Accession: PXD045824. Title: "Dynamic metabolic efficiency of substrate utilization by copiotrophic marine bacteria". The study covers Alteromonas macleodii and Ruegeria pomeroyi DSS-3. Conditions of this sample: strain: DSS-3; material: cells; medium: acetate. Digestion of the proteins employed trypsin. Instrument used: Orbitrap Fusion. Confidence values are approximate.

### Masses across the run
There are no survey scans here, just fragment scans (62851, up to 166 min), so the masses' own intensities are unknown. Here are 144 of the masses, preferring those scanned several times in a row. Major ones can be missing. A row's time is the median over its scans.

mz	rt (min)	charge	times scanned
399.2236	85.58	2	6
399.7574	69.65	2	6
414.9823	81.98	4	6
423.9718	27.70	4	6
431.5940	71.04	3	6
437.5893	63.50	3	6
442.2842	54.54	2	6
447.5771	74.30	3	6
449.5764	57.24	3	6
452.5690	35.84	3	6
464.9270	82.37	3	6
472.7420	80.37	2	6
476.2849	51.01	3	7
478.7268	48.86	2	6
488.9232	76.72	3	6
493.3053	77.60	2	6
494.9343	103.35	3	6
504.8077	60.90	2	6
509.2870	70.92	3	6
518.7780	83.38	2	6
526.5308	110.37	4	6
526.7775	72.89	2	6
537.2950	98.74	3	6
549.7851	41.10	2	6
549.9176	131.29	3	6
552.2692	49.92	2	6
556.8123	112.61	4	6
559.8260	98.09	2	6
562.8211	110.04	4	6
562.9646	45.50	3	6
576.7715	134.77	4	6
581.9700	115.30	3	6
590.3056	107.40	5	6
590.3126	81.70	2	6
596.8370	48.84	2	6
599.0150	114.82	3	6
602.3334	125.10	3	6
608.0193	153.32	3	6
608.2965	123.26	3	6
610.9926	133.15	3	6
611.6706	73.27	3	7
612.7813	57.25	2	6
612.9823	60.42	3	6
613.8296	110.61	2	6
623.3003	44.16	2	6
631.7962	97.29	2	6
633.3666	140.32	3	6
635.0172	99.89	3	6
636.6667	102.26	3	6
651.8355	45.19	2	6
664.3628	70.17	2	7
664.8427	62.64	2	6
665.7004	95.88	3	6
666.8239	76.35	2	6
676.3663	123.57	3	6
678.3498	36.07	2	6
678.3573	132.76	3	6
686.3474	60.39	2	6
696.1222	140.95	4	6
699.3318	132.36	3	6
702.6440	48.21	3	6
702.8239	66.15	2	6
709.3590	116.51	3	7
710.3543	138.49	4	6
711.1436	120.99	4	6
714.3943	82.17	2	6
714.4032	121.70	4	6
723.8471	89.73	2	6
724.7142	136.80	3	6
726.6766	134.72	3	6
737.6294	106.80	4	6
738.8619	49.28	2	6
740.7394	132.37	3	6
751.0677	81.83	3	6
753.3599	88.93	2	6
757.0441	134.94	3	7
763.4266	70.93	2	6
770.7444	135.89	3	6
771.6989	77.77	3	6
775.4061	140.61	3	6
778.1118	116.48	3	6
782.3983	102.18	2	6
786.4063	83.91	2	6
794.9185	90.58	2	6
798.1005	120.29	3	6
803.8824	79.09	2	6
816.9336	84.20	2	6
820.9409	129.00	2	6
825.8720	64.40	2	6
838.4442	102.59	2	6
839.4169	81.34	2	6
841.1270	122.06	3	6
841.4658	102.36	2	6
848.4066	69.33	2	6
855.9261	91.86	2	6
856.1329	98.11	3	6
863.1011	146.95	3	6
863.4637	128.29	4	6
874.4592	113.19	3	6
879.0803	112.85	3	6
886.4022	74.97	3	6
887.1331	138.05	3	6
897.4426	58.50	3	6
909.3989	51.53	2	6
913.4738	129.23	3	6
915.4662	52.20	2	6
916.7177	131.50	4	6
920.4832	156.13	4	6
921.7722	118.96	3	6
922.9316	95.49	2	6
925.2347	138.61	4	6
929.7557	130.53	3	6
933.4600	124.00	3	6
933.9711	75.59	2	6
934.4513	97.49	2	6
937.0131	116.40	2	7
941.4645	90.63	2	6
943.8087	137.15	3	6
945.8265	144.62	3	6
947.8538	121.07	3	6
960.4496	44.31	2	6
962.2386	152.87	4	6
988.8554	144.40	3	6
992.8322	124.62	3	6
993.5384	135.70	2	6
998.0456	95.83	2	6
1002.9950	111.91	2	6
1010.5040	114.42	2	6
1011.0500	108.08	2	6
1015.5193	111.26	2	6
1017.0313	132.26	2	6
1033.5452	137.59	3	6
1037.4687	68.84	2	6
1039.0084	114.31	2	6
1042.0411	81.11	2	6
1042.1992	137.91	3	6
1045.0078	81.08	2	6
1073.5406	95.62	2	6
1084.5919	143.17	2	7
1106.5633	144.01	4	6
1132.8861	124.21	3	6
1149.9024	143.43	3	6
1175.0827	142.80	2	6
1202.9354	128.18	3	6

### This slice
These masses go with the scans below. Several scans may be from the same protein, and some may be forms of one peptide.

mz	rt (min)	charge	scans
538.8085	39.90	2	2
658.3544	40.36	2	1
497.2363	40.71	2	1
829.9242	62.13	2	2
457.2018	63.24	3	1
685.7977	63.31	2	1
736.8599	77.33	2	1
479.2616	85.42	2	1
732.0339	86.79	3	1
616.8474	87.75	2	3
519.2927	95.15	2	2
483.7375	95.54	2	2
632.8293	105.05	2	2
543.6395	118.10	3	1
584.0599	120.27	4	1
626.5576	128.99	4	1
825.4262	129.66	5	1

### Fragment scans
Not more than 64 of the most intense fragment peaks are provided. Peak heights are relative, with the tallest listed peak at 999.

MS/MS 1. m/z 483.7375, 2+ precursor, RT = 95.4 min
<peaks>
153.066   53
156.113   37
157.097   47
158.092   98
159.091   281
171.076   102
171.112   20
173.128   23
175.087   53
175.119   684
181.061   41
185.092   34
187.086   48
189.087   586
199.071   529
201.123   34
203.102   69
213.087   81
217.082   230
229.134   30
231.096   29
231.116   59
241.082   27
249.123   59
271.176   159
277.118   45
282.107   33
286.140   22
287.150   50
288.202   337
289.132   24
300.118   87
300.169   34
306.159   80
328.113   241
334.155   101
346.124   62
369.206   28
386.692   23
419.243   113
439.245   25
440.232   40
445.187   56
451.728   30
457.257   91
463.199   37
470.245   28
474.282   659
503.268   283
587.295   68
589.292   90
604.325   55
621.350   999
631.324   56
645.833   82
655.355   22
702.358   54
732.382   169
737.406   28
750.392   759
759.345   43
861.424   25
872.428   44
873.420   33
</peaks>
Match: DTEFWLR
Estimated confidence: 99%
Ion assignments:
- 158.092: y1-NH3
- 159.091: immonium W
- 175.119: y1
- 189.087: a2
- 199.071: b2-H2O
- 203.102: int TE-CO
- 213.087: int TE-H2O
- 217.082: b2
- 231.096: int TE
- 249.123: int EF-CO
- 271.176: y2-NH3
- 277.118: int EF
- 288.202: y2
- 300.169: int WL
- 306.159: int FW-CO
- 328.113: b3-H2O
- 334.155: int FW
- 346.124: b3
- 445.187: int EFW-H2O
- 457.257: y3-NH3
- 463.199: int EFW
- 474.282: y3
- 604.325: y4-NH3
- 621.350: y4
- 732.382: y5-H2O
- 750.392: y5

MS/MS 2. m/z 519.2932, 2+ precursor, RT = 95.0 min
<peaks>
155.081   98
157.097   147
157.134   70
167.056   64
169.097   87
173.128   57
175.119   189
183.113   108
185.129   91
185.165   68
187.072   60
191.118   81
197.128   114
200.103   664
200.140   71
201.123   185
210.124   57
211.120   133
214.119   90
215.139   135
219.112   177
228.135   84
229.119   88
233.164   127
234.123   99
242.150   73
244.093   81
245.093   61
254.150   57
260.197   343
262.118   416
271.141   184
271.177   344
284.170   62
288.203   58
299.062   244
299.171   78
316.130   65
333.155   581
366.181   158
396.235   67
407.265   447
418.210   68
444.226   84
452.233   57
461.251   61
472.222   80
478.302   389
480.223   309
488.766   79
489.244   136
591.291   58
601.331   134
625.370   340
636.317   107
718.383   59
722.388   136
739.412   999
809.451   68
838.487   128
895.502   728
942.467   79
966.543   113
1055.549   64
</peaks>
Match: AAGVNFAFIK
Estimated confidence: 99%
Ion assignments:
- 157.097: int GV
- 191.118: int FA-CO
- 200.103: b3
- 214.119: int VN
- 219.112: int FA
- 228.135: int AGV
- 234.123: int NF-CO
- 260.197: y2
- 262.118: int NF
- 271.141: int GVN
- 271.177: a4
- 299.171: b4
- 333.155: int NFA
- 366.181: int FAF
- 407.265: y3
- 418.210: int GVNF
- 478.302: y4
- 480.223: int NFAF
- 625.370: y5
- 722.388: y6-NH3
- 739.412: y6
- 838.487: y7
- 895.502: y8
- 966.543: y9

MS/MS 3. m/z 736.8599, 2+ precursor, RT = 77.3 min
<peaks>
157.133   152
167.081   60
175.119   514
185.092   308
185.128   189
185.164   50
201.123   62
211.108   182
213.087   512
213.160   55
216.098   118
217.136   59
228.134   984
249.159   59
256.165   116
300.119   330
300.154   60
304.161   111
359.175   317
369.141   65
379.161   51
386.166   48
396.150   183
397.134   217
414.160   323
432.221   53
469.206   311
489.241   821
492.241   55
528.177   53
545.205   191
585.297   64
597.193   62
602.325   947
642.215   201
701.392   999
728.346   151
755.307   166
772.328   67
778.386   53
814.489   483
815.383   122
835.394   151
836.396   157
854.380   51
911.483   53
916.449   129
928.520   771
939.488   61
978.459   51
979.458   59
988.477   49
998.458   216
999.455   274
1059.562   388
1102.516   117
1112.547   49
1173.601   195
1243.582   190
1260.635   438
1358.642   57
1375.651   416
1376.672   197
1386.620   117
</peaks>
Match: PDSNMNLVLGQER
Estimated confidence: 99%
Ion assignments:
- 175.119: y1
- 185.092: a2
- 185.164: int LV-CO
- 213.087: b2
- 213.160: int LV
- 228.134: int NL
- 300.119: b3
- 304.161: y2
- 359.175: int MNL
- 386.166: a4
- 396.150: b4-H2O
- 397.134: b4-NH3
- 414.160: b4
- 432.221: y3
- 489.241: y4
- 528.177: b5-NH3
- 545.205: b5
- 585.297: y5-NH3
- 602.325: y5
- 642.215: b6-NH3
- 701.392: y6
- 728.346: parent-NH3 2+
- 755.307: b7-NH3
- 772.328: b7
- 928.520: y8
- 1059.562: y9
- 1173.601: y10
- 1260.635: y11
- 1358.642: y12-NH3
- 1375.651: y12

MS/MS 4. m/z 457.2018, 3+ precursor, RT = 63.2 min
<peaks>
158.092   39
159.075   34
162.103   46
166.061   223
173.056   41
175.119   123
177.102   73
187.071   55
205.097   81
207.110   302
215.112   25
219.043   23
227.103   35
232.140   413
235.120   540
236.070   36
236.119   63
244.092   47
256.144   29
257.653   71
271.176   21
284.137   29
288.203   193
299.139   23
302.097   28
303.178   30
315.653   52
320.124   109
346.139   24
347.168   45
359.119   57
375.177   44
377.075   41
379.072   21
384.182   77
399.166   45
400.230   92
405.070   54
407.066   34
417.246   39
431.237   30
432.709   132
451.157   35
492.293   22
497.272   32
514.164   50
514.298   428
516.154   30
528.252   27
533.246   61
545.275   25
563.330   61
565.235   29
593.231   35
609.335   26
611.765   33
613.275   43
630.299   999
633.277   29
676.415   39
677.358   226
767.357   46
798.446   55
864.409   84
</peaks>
Match: FGDADPHPWDGR
Estimated confidence: 99%
Ion assignments:
- 158.092: y1-NH3
- 159.075: int DA-CO
- 173.056: int GD
- 175.119: y1
- 177.102: a2
- 187.071: int DA
- 205.097: b2
- 215.112: y2-NH3
- 232.140: y2
- 235.120: int PH
- 244.092: int GDA
- 256.144: int PW-CO
- 284.137: int PW
- 302.097: int DAD
- 315.653: y5 2+
- 320.124: b3
- 347.168: y3
- 359.119: int GDAD
- 375.177: y6-H2O 2+
- 384.182: y6 2+
- 399.166: int PWD
- 432.709: y7 2+
- 533.246: y4
- 611.765: y11 2+
- 613.275: y5-NH3
- 630.299: y5
- 633.277: int PHPWD
- 767.357: y6
- 864.409: y7

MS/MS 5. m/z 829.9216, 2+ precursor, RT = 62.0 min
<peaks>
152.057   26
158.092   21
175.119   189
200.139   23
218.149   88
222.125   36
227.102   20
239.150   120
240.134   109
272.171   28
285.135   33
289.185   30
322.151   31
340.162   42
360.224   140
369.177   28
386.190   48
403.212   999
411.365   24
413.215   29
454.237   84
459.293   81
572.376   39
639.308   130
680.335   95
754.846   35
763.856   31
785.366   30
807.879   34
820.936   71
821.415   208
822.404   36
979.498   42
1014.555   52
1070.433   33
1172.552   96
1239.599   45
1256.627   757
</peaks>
Match: RAPEPEPVPAPDPMR
Estimated confidence: 90%
Ion assignments:
- 158.092: y1-NH3
- 175.119: y1
- 227.102: int PE
- 403.212: y3
- 454.237: b4
- 680.335: b6
- 979.498: y9
- 1239.599: b12-NH3
- 1256.627: b12
Probable second peptide in the scan: QKEMQGQADAIVAAAK [z=2] - y2 218.149, y3 289.185, y4 360.224, y5 459.293, y6 572.376, y11 1014.555

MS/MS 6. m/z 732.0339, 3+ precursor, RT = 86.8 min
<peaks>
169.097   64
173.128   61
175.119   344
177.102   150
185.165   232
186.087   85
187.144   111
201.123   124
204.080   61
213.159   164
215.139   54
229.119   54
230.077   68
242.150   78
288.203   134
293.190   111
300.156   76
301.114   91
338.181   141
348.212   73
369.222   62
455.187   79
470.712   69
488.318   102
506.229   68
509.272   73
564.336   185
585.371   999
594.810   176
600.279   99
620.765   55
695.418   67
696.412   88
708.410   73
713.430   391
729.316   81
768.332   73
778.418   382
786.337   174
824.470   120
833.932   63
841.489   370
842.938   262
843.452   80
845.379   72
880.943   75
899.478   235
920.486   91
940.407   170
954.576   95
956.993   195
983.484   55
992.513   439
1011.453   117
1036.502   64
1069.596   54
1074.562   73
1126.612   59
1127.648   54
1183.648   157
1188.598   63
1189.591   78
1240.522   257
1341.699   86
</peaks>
Match: TVHFDEGPGAGGDLQQPSILR
Estimated confidence: 99%
Ion assignments:
- 173.128: a2
- 175.119: y1
- 186.087: int GAG
- 201.123: b2
- 229.119: int DL
- 230.077: int GGD
- 242.150: int LQ
- 288.203: y2
- 293.190: y5 2+
- 301.114: int AGGD
- 338.181: b3
- 348.212: y6-H2O 2+
- 455.187: int PGAGGD
- 470.712: b9 2+
- 488.318: y4
- 506.229: b10 2+
- 585.371: y5
- 600.279: b5
- 620.765: b13 2+
- 695.418: y6-H2O
- 713.430: y6
- 729.316: b6
- 768.332: b7-H2O
- 786.337: b7
- 824.470: y7-NH3
- 841.489: y7
- 845.379: b17-NH3 2+
- 940.407: b9
- 954.576: y8
- 1011.453: b10
- 1069.596: y9
- 1126.612: y10
- 1183.648: y11
- 1240.522: b13

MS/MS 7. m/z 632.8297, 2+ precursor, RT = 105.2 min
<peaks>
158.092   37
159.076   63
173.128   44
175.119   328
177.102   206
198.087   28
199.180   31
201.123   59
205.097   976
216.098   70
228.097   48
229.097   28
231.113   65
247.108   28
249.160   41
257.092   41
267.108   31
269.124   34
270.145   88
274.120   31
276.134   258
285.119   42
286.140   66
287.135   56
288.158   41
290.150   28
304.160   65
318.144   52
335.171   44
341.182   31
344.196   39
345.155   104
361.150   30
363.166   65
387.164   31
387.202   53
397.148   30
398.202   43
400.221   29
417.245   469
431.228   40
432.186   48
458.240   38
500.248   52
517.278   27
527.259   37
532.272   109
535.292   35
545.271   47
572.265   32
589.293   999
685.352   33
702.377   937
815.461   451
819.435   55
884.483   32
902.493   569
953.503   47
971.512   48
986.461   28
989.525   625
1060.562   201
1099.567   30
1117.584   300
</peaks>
Match: FGASSLLGDIER
Estimated confidence: 99%
Ion assignments:
- 158.092: y1-NH3
- 159.076: int AS
- 173.128: int SL-CO
- 175.119: y1
- 177.102: a2
- 198.087: int GAS-H2O
- 201.123: int SL
- 205.097: b2
- 216.098: int GAS
- 270.145: int SSL-H2O
- 276.134: b3
- 286.140: int LGD
- 287.135: y2-NH3
- 288.158: int SSL
- 304.160: y2
- 335.171: a4
- 345.155: b4-H2O
- 363.166: b4
- 400.221: y3-NH3
- 417.245: y3
- 432.186: b5-H2O
- 532.272: y4
- 545.271: b6-H2O
- 572.265: y5-NH3
- 589.293: y5
- 685.352: y6-NH3
- 702.377: y6
- 815.461: y7
- 884.483: y8-H2O
- 902.493: y8
- 971.512: y9-H2O
- 989.525: y9
- 1060.562: y10
- 1099.567: y11-H2O
- 1117.584: y11

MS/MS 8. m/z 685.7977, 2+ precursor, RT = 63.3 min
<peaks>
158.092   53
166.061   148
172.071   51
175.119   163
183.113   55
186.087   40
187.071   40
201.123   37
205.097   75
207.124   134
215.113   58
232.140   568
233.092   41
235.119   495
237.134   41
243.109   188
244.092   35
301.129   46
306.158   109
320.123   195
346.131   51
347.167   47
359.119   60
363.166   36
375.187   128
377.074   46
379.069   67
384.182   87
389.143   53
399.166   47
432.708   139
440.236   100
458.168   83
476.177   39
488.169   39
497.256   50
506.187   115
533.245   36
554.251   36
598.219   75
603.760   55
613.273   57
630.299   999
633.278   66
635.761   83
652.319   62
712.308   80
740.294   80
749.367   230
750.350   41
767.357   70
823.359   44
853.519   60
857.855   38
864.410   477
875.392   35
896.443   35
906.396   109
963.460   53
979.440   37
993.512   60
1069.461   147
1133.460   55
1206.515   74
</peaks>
Match: FGDADPHPWDGR via the M+1 peak
Estimated confidence: 99%
Ion assignments:
- 158.092: y1-NH3
- 175.119: y1
- 187.071: int DA
- 205.097: b2
- 207.124: int PH-CO
- 215.113: y2-NH3
- 232.140: y2
- 235.119: int PH
- 244.092: int GDA
- 320.123: b3
- 347.167: y3
- 359.119: int GDAD
- 384.182: y6 2+
- 399.166: int PWD
- 432.708: y7 2+
- 506.187: b5
- 533.245: y4
- 613.273: y5-NH3
- 630.299: y5
- 633.278: int PHPWD
- 712.308: a7
- 740.294: b7
- 767.357: y6
- 864.410: y7
- 979.440: y8

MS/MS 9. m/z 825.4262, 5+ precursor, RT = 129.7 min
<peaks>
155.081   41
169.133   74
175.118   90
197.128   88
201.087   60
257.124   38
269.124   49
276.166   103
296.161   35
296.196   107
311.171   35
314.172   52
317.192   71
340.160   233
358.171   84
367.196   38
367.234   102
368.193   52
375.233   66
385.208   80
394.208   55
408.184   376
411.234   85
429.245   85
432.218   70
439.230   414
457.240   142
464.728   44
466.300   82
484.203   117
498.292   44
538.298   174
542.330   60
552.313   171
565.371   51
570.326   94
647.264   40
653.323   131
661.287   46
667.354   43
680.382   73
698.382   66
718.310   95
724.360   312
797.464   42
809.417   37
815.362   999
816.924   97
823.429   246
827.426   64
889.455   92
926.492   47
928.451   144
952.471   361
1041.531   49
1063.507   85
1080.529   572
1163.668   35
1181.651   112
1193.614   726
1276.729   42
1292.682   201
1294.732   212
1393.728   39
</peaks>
Match: no reliable match
Seems to contain ions of: EALAIAEANKLGIPVVAVVDTNC(+57.02)SPDGVDYIIPGNDDAAR [z=5] - y1 175.118, b2 201.087, b3 314.172, y3 317.192, b4 385.208, y4 432.218, b5 498.292, y6 661.287, y7 718.310, y8 815.362, y9 928.451, y10 1041.531, b12 1181.651, b13 1294.732

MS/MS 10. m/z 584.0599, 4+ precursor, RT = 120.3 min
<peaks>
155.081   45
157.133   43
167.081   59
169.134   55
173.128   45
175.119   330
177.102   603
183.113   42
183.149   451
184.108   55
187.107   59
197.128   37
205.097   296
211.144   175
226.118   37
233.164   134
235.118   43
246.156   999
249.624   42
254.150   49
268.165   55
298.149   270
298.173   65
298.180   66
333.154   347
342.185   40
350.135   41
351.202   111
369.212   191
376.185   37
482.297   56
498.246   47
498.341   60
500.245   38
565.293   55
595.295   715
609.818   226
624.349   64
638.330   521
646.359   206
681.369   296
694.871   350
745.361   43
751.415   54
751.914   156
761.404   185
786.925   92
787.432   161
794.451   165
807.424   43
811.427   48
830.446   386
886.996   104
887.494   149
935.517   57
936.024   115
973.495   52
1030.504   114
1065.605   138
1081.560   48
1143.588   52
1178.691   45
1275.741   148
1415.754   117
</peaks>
Match: GFQMPLSALLGPAALRDPHDAR
Estimated confidence: 99%
Ion assignments:
- 155.081: int GP
- 175.119: y1
- 177.102: a2
- 183.149: int PL-CO
- 205.097: b2
- 211.144: int PL
- 226.118: int GPA
- 235.118: int PH
- 246.156: y2
- 249.624: y4 2+
- 268.165: int LGP
- 298.149: y5 2+
- 298.173: int PLS
- 333.154: b3
- 342.185: int MPL
- 369.212: int PLSA
- 482.297: int PLSAL
- 498.246: y4
- 595.295: y5
- 609.818: y11 2+
- 624.349: int PAALRD
- 638.330: y12 2+
- 694.871: y13 2+
- 751.415: y14 2+
- 786.925: y15 2+
- 787.432: y15 2+ isotope
- 830.446: y16 2+
- 886.996: y17 2+
- 887.494: y17 2+ isotope
- 935.517: y18 2+
- 936.024: y18 2+ isotope

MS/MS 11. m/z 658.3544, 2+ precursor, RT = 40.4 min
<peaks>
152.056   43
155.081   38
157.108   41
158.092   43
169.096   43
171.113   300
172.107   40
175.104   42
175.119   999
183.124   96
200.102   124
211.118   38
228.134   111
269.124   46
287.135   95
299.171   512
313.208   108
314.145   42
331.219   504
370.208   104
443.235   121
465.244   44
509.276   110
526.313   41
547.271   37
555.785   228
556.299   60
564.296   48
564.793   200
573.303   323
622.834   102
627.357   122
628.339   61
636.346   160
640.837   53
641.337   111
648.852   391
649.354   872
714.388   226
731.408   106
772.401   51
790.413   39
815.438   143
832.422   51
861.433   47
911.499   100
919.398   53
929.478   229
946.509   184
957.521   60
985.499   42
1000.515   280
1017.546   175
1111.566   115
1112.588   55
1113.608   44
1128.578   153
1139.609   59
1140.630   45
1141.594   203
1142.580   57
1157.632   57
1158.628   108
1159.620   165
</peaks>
Match: AVQANTSAIERR
Estimated confidence: 99%
Ion assignments:
- 157.108: y1-H2O
- 158.092: y1-NH3
- 171.113: b2
- 172.107: int QA-CO
- 175.119: y1
- 200.102: int QA
- 228.134: int VQ
- 269.124: int ANT-H2O
- 287.135: int ANT
- 299.171: b3
- 313.208: y2-H2O
- 314.145: int QAN
- 331.219: y2
- 370.208: b4
- 443.235: y3-NH3
- 465.244: y8-NH3 2+
- 509.276: y9 2+
- 564.296: y10-H2O 2+
- 564.793: y10-NH3 2+
- 573.303: y10 2+
- 622.834: y11 2+
- 627.357: y5-NH3
- 649.354: parent-H2O 2+
- 714.388: y6-NH3
- 731.408: y6
- 815.438: y7-NH3
- 929.478: y8-NH3
- 946.509: y8
- 985.499: b10
- 1000.515: y9-NH3
- 1017.546: y9
- 1128.578: y10-NH3
- 1141.594: b11

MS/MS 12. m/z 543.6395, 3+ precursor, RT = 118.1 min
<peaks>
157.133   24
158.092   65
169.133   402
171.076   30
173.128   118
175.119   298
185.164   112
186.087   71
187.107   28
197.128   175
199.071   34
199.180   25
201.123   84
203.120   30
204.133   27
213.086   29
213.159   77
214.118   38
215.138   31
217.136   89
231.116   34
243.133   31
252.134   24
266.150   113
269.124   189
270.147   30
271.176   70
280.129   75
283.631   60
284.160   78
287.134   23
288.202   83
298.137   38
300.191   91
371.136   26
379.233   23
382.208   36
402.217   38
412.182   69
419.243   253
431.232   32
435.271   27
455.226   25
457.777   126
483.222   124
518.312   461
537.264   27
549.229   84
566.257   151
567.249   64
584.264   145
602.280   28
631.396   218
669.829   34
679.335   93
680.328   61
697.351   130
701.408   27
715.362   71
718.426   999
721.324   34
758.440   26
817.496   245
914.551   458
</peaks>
Match: ESVNATLPVSLVMIR
Estimated confidence: 99%
Ion assignments:
- 158.092: y1-NH3
- 169.133: int PV-CO
- 173.128: int SL-CO
- 175.119: y1
- 185.164: int LV-CO
- 186.087: int NA
- 187.107: int SV
- 197.128: int PV
- 199.071: b2-H2O
- 201.123: int SL
- 203.120: int VM-CO
- 213.159: int LV
- 214.118: int VN
- 215.138: int TL
- 231.116: int VM
- 266.150: int PVS-H2O
- 269.124: int NAT-H2O
- 271.176: y2-NH3
- 284.160: int PVS
- 287.134: int NAT
- 288.202: y2
- 298.137: b3-H2O
- 300.191: int VSL
- 402.217: y3-NH3
- 412.182: b4-H2O
- 419.243: y3
- 431.232: int SLVM
- 457.777: y8 2+
- 483.222: b5-H2O
- 518.312: y4
- 584.264: b6-H2O
- 602.280: b6
- 631.396: y5
- 697.351: b7-H2O
- 701.408: y6-NH3
- 715.362: b7
- 718.426: y6
- 817.496: y7
- 914.551: y8

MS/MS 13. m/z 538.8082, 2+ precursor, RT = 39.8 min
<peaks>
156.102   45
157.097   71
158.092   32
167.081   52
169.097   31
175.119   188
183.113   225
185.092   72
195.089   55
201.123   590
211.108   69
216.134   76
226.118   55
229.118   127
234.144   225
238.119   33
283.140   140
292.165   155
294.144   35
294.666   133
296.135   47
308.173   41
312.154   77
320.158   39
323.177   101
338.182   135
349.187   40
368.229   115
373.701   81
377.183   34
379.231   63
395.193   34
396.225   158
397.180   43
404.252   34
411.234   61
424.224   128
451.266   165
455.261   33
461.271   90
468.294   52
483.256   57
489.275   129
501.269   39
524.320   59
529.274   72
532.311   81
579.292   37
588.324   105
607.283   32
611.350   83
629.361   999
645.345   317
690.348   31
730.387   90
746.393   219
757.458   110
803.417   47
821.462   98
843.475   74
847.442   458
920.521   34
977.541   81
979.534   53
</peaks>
Match: VGYKPAGGISK
Estimated confidence: 99%
Ion assignments:
- 157.097: b2
- 216.134: y2-H2O
- 226.118: int PAG
- 234.144: y2
- 283.140: int PAGG
- 292.165: a3
- 320.158: b3
- 349.187: int GYK
- 379.231: y8 2+
- 396.225: int PAGGI
- 404.252: y4
- 461.271: y5
- 483.256: int PAGGIS
- 489.275: y10 2+
- 532.311: y6
- 611.350: y7-H2O
- 629.361: y7
- 730.387: b8
- 757.458: y8
- 843.475: b9
- 920.521: y9
- 977.541: y10
Probable second peptide in the scan: EVTTGHIYR [z=2] - y1 175.119, b2 229.118, y2 338.182, y3 451.266, y4 588.324, y5 645.345, y6 746.393, y7 847.442

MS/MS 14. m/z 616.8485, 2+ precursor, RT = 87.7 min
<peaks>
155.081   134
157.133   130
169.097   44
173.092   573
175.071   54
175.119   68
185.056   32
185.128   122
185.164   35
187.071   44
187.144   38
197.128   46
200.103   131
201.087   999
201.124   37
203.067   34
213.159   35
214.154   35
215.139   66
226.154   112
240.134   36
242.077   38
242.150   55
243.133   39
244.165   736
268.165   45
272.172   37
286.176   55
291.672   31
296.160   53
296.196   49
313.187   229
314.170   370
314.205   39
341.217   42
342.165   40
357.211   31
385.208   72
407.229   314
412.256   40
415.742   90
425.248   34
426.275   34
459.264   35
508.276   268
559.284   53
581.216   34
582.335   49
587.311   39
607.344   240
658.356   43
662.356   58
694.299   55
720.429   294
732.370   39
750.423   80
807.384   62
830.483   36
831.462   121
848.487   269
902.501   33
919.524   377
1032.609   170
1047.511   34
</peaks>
Match: AELAQLVTYPK
Estimated confidence: 99%
Ion assignments:
- 157.133: int LA-CO
- 173.092: a2
- 185.128: int LA
- 185.164: int LV-CO
- 200.103: int AQ
- 201.087: b2
- 201.124: int VT
- 213.159: int LV
- 214.154: int QL-CO
- 215.139: int EL-CO
- 226.154: y2-H2O
- 242.150: int QL
- 243.133: int EL
- 244.165: y2
- 286.176: a3
- 296.160: b3-H2O
- 296.196: int LVT-H2O
- 313.187: int LAQ
- 314.170: b3
- 314.205: int LVT
- 341.217: int QLV
- 357.211: a4
- 385.208: b4
- 407.229: y3
- 412.256: int AQLV
- 415.742: y7-H2O 2+
- 508.276: y4
- 607.344: y5
- 720.429: y6
- 830.483: y7-H2O
- 831.462: y7-NH3
- 848.487: y7
- 902.501: y8-NH3
- 919.524: y8
- 1032.609: y9

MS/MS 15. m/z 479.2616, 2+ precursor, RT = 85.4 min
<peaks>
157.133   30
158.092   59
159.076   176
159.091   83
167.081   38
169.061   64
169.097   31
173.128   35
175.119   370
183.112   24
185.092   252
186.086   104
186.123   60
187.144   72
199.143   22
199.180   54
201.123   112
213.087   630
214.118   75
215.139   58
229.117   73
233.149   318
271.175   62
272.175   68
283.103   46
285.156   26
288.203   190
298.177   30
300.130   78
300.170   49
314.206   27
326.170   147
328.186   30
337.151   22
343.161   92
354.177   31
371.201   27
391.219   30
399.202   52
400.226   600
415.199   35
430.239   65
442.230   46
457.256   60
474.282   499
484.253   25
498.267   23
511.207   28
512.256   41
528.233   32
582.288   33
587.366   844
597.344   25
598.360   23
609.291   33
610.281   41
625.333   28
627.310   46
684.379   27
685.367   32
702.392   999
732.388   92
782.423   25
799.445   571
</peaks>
Match: SAPDIWLR
Estimated confidence: 99%
Ion assignments:
- 158.092: y1-NH3
- 159.076: b2
- 159.091: immonium W
- 169.097: int AP
- 175.119: y1
- 185.092: int PD-CO
- 201.123: int DI-CO
- 213.087: int PD
- 229.117: int DI
- 271.175: y2-NH3
- 272.175: int IW-CO
- 288.203: y2
- 300.170: int IW
- 326.170: int PDI
- 391.219: y6-H2O 2+
- 400.226: y6 2+
- 415.199: int DIW
- 457.256: y3-NH3
- 474.282: y3
- 587.366: y4
- 625.333: int PDIWL
- 684.379: y5-H2O
- 685.367: y5-NH3
- 702.392: y5
- 782.423: y6-NH3
- 799.445: y6

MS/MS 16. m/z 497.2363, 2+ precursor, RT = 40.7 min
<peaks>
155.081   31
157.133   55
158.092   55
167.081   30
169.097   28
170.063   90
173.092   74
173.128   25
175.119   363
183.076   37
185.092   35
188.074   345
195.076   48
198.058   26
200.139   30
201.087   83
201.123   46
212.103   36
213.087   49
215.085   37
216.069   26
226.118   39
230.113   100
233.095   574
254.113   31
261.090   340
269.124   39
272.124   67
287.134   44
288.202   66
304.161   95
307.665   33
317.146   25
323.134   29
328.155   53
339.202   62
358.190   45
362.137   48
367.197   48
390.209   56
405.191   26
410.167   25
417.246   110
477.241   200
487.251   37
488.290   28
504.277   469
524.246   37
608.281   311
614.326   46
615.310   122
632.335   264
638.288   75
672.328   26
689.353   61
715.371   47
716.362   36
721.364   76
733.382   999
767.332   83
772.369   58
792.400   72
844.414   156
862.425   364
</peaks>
Match: METQSLER
Estimated confidence: 99%
Ion assignments:
- 158.092: y1-NH3
- 173.128: int SL-CO
- 175.119: y1
- 201.123: int SL
- 212.103: int TQ-H2O
- 230.113: int TQ
- 233.095: a2
- 261.090: b2
- 287.134: y2-NH3
- 304.161: y2
- 307.665: y5-H2O 2+
- 317.146: int TQS
- 358.190: y6-H2O 2+
- 362.137: b3
- 367.197: y6 2+
- 417.246: y3
- 487.251: y4-NH3
- 504.277: y4
- 614.326: y5-H2O
- 615.310: y5-NH3
- 632.335: y5
- 715.371: y6-H2O
- 716.362: y6-NH3
- 733.382: y6
- 844.414: y7-H2O
- 862.425: y7

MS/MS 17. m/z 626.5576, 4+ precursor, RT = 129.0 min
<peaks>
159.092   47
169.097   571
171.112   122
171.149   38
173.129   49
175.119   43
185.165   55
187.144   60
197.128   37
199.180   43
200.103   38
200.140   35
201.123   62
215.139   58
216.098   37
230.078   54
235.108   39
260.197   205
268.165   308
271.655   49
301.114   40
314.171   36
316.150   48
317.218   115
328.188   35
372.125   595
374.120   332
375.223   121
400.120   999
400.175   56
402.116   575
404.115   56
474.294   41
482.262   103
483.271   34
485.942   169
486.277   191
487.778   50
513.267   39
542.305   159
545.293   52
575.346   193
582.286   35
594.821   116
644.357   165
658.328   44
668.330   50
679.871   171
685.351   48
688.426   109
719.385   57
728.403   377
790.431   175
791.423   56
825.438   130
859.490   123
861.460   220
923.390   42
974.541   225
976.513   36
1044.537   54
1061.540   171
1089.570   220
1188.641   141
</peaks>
Match: unidentified
Seems to contain ions of: VADNITAMSDGNLTVDLK [z=3] - b2 171.112, y2 260.197, y3 375.223, y4 474.294, b5 513.267, b7 685.351, y6 688.426, y8 859.490

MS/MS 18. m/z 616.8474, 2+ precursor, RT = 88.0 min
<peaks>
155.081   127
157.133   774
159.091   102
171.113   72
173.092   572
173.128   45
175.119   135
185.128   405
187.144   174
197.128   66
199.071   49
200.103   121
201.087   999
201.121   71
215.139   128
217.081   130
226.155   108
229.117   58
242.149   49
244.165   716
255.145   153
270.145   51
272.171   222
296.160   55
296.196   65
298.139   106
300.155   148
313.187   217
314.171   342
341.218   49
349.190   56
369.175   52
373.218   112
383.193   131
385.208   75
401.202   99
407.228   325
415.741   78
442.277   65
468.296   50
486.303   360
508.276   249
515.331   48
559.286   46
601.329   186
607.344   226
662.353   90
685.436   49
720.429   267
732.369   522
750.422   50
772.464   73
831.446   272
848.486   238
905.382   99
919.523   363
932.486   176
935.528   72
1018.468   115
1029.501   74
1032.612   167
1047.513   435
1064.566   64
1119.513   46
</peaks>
Same precursor as scan 14 and at about the same time. The peaks in common include scan 14's y2, y3, y4, y5, y6, y7, y8 and y9.
Match: AELAQLVTYPK
Estimated confidence: 99%
Ion assignments:
- 173.092: a2
- 200.103: int AQ
- 201.087: b2
- 226.155: y2-H2O
- 242.149: int QL
- 244.165: y2
- 296.160: b3-H2O
- 313.187: int LAQ
- 314.171: b3
- 341.218: int QLV
- 385.208: b4
- 407.228: y3
- 415.741: y7-H2O 2+
- 508.276: y4
- 607.344: y5
- 720.429: y6
- 848.486: y7
- 919.523: y8
- 1032.612: y9
Probable second peptide in the scan: AIDTVMDLTPR [z=2] - y1 175.119, b2 185.128, y2 272.171, b3 300.155, y3 373.218, b4 401.202, y4 486.303, y5 601.329, y6 732.369, y8 932.486, y9 1047.513

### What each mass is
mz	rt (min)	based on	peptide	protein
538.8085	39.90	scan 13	VGYKPAGGISK	deoC
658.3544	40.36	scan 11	AVQANTSAIERR	deoC
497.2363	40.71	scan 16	METQSLER	deoC
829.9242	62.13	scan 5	RAPEPEPVPAPDPMR	Glycosyl hydrolase, family 25 (Q5LNE7)
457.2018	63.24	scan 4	FGDADPHPWDGR	Glycosyl hydrolase, family 25 (Q5LNE7)
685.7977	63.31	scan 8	FGDADPHPWDGR via the M+1 peak	Glycosyl hydrolase, family 25 (Q5LNE7)
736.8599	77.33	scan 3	PDSNMNLVLGQER	regB
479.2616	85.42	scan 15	SAPDIWLR	Glycosyl hydrolase, family 25 (Q5LNE7)
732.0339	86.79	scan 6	TVHFDEGPGAGGDLQQPSILR	regB
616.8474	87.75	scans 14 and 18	AELAQLVTYPK	Glycosyl hydrolase, family 25 (Q5LNE7)
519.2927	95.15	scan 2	AAGVNFAFIK	Glycosyl hydrolase, family 25 (Q5LNE7)
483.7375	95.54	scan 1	DTEFWLR	Glycosyl hydrolase, family 25 (Q5LNE7)
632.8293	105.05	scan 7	FGASSLLGDIER	deoC
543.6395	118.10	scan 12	ESVNATLPVSLVMIR	deoC
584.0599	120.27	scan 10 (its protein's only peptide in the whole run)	GFQMPLSALLGPAALRDPHDAR	DNA-binding protein, putative (Q5LN99) (rests on one peptide)
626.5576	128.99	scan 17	not assigned	-
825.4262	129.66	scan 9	not assigned	-

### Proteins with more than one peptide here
- Scans 1, 2, 4, 5, 8, 14, 15 and 18: 6 peptides of Glycosyl hydrolase, family 25 (SPO3258, Q5LNE7). These scans cover residues 20-57, 83-92, 209-215 and 255-262 of its 269 residues.
- Scans 3 and 6: 2 peptides of histidine kinase (regB, Q5LLQ5). These scans cover residues 2-14 and 300-320 of its 465 residues.
- Scans 7, 11, 12, 13 and 16: 5 peptides of Deoxyribose-phosphate aldolase (deoC, Q5LN45). These scans cover residues 1-8, 32-43, 235-249, 262-272 and 299-310 of its 329 residues.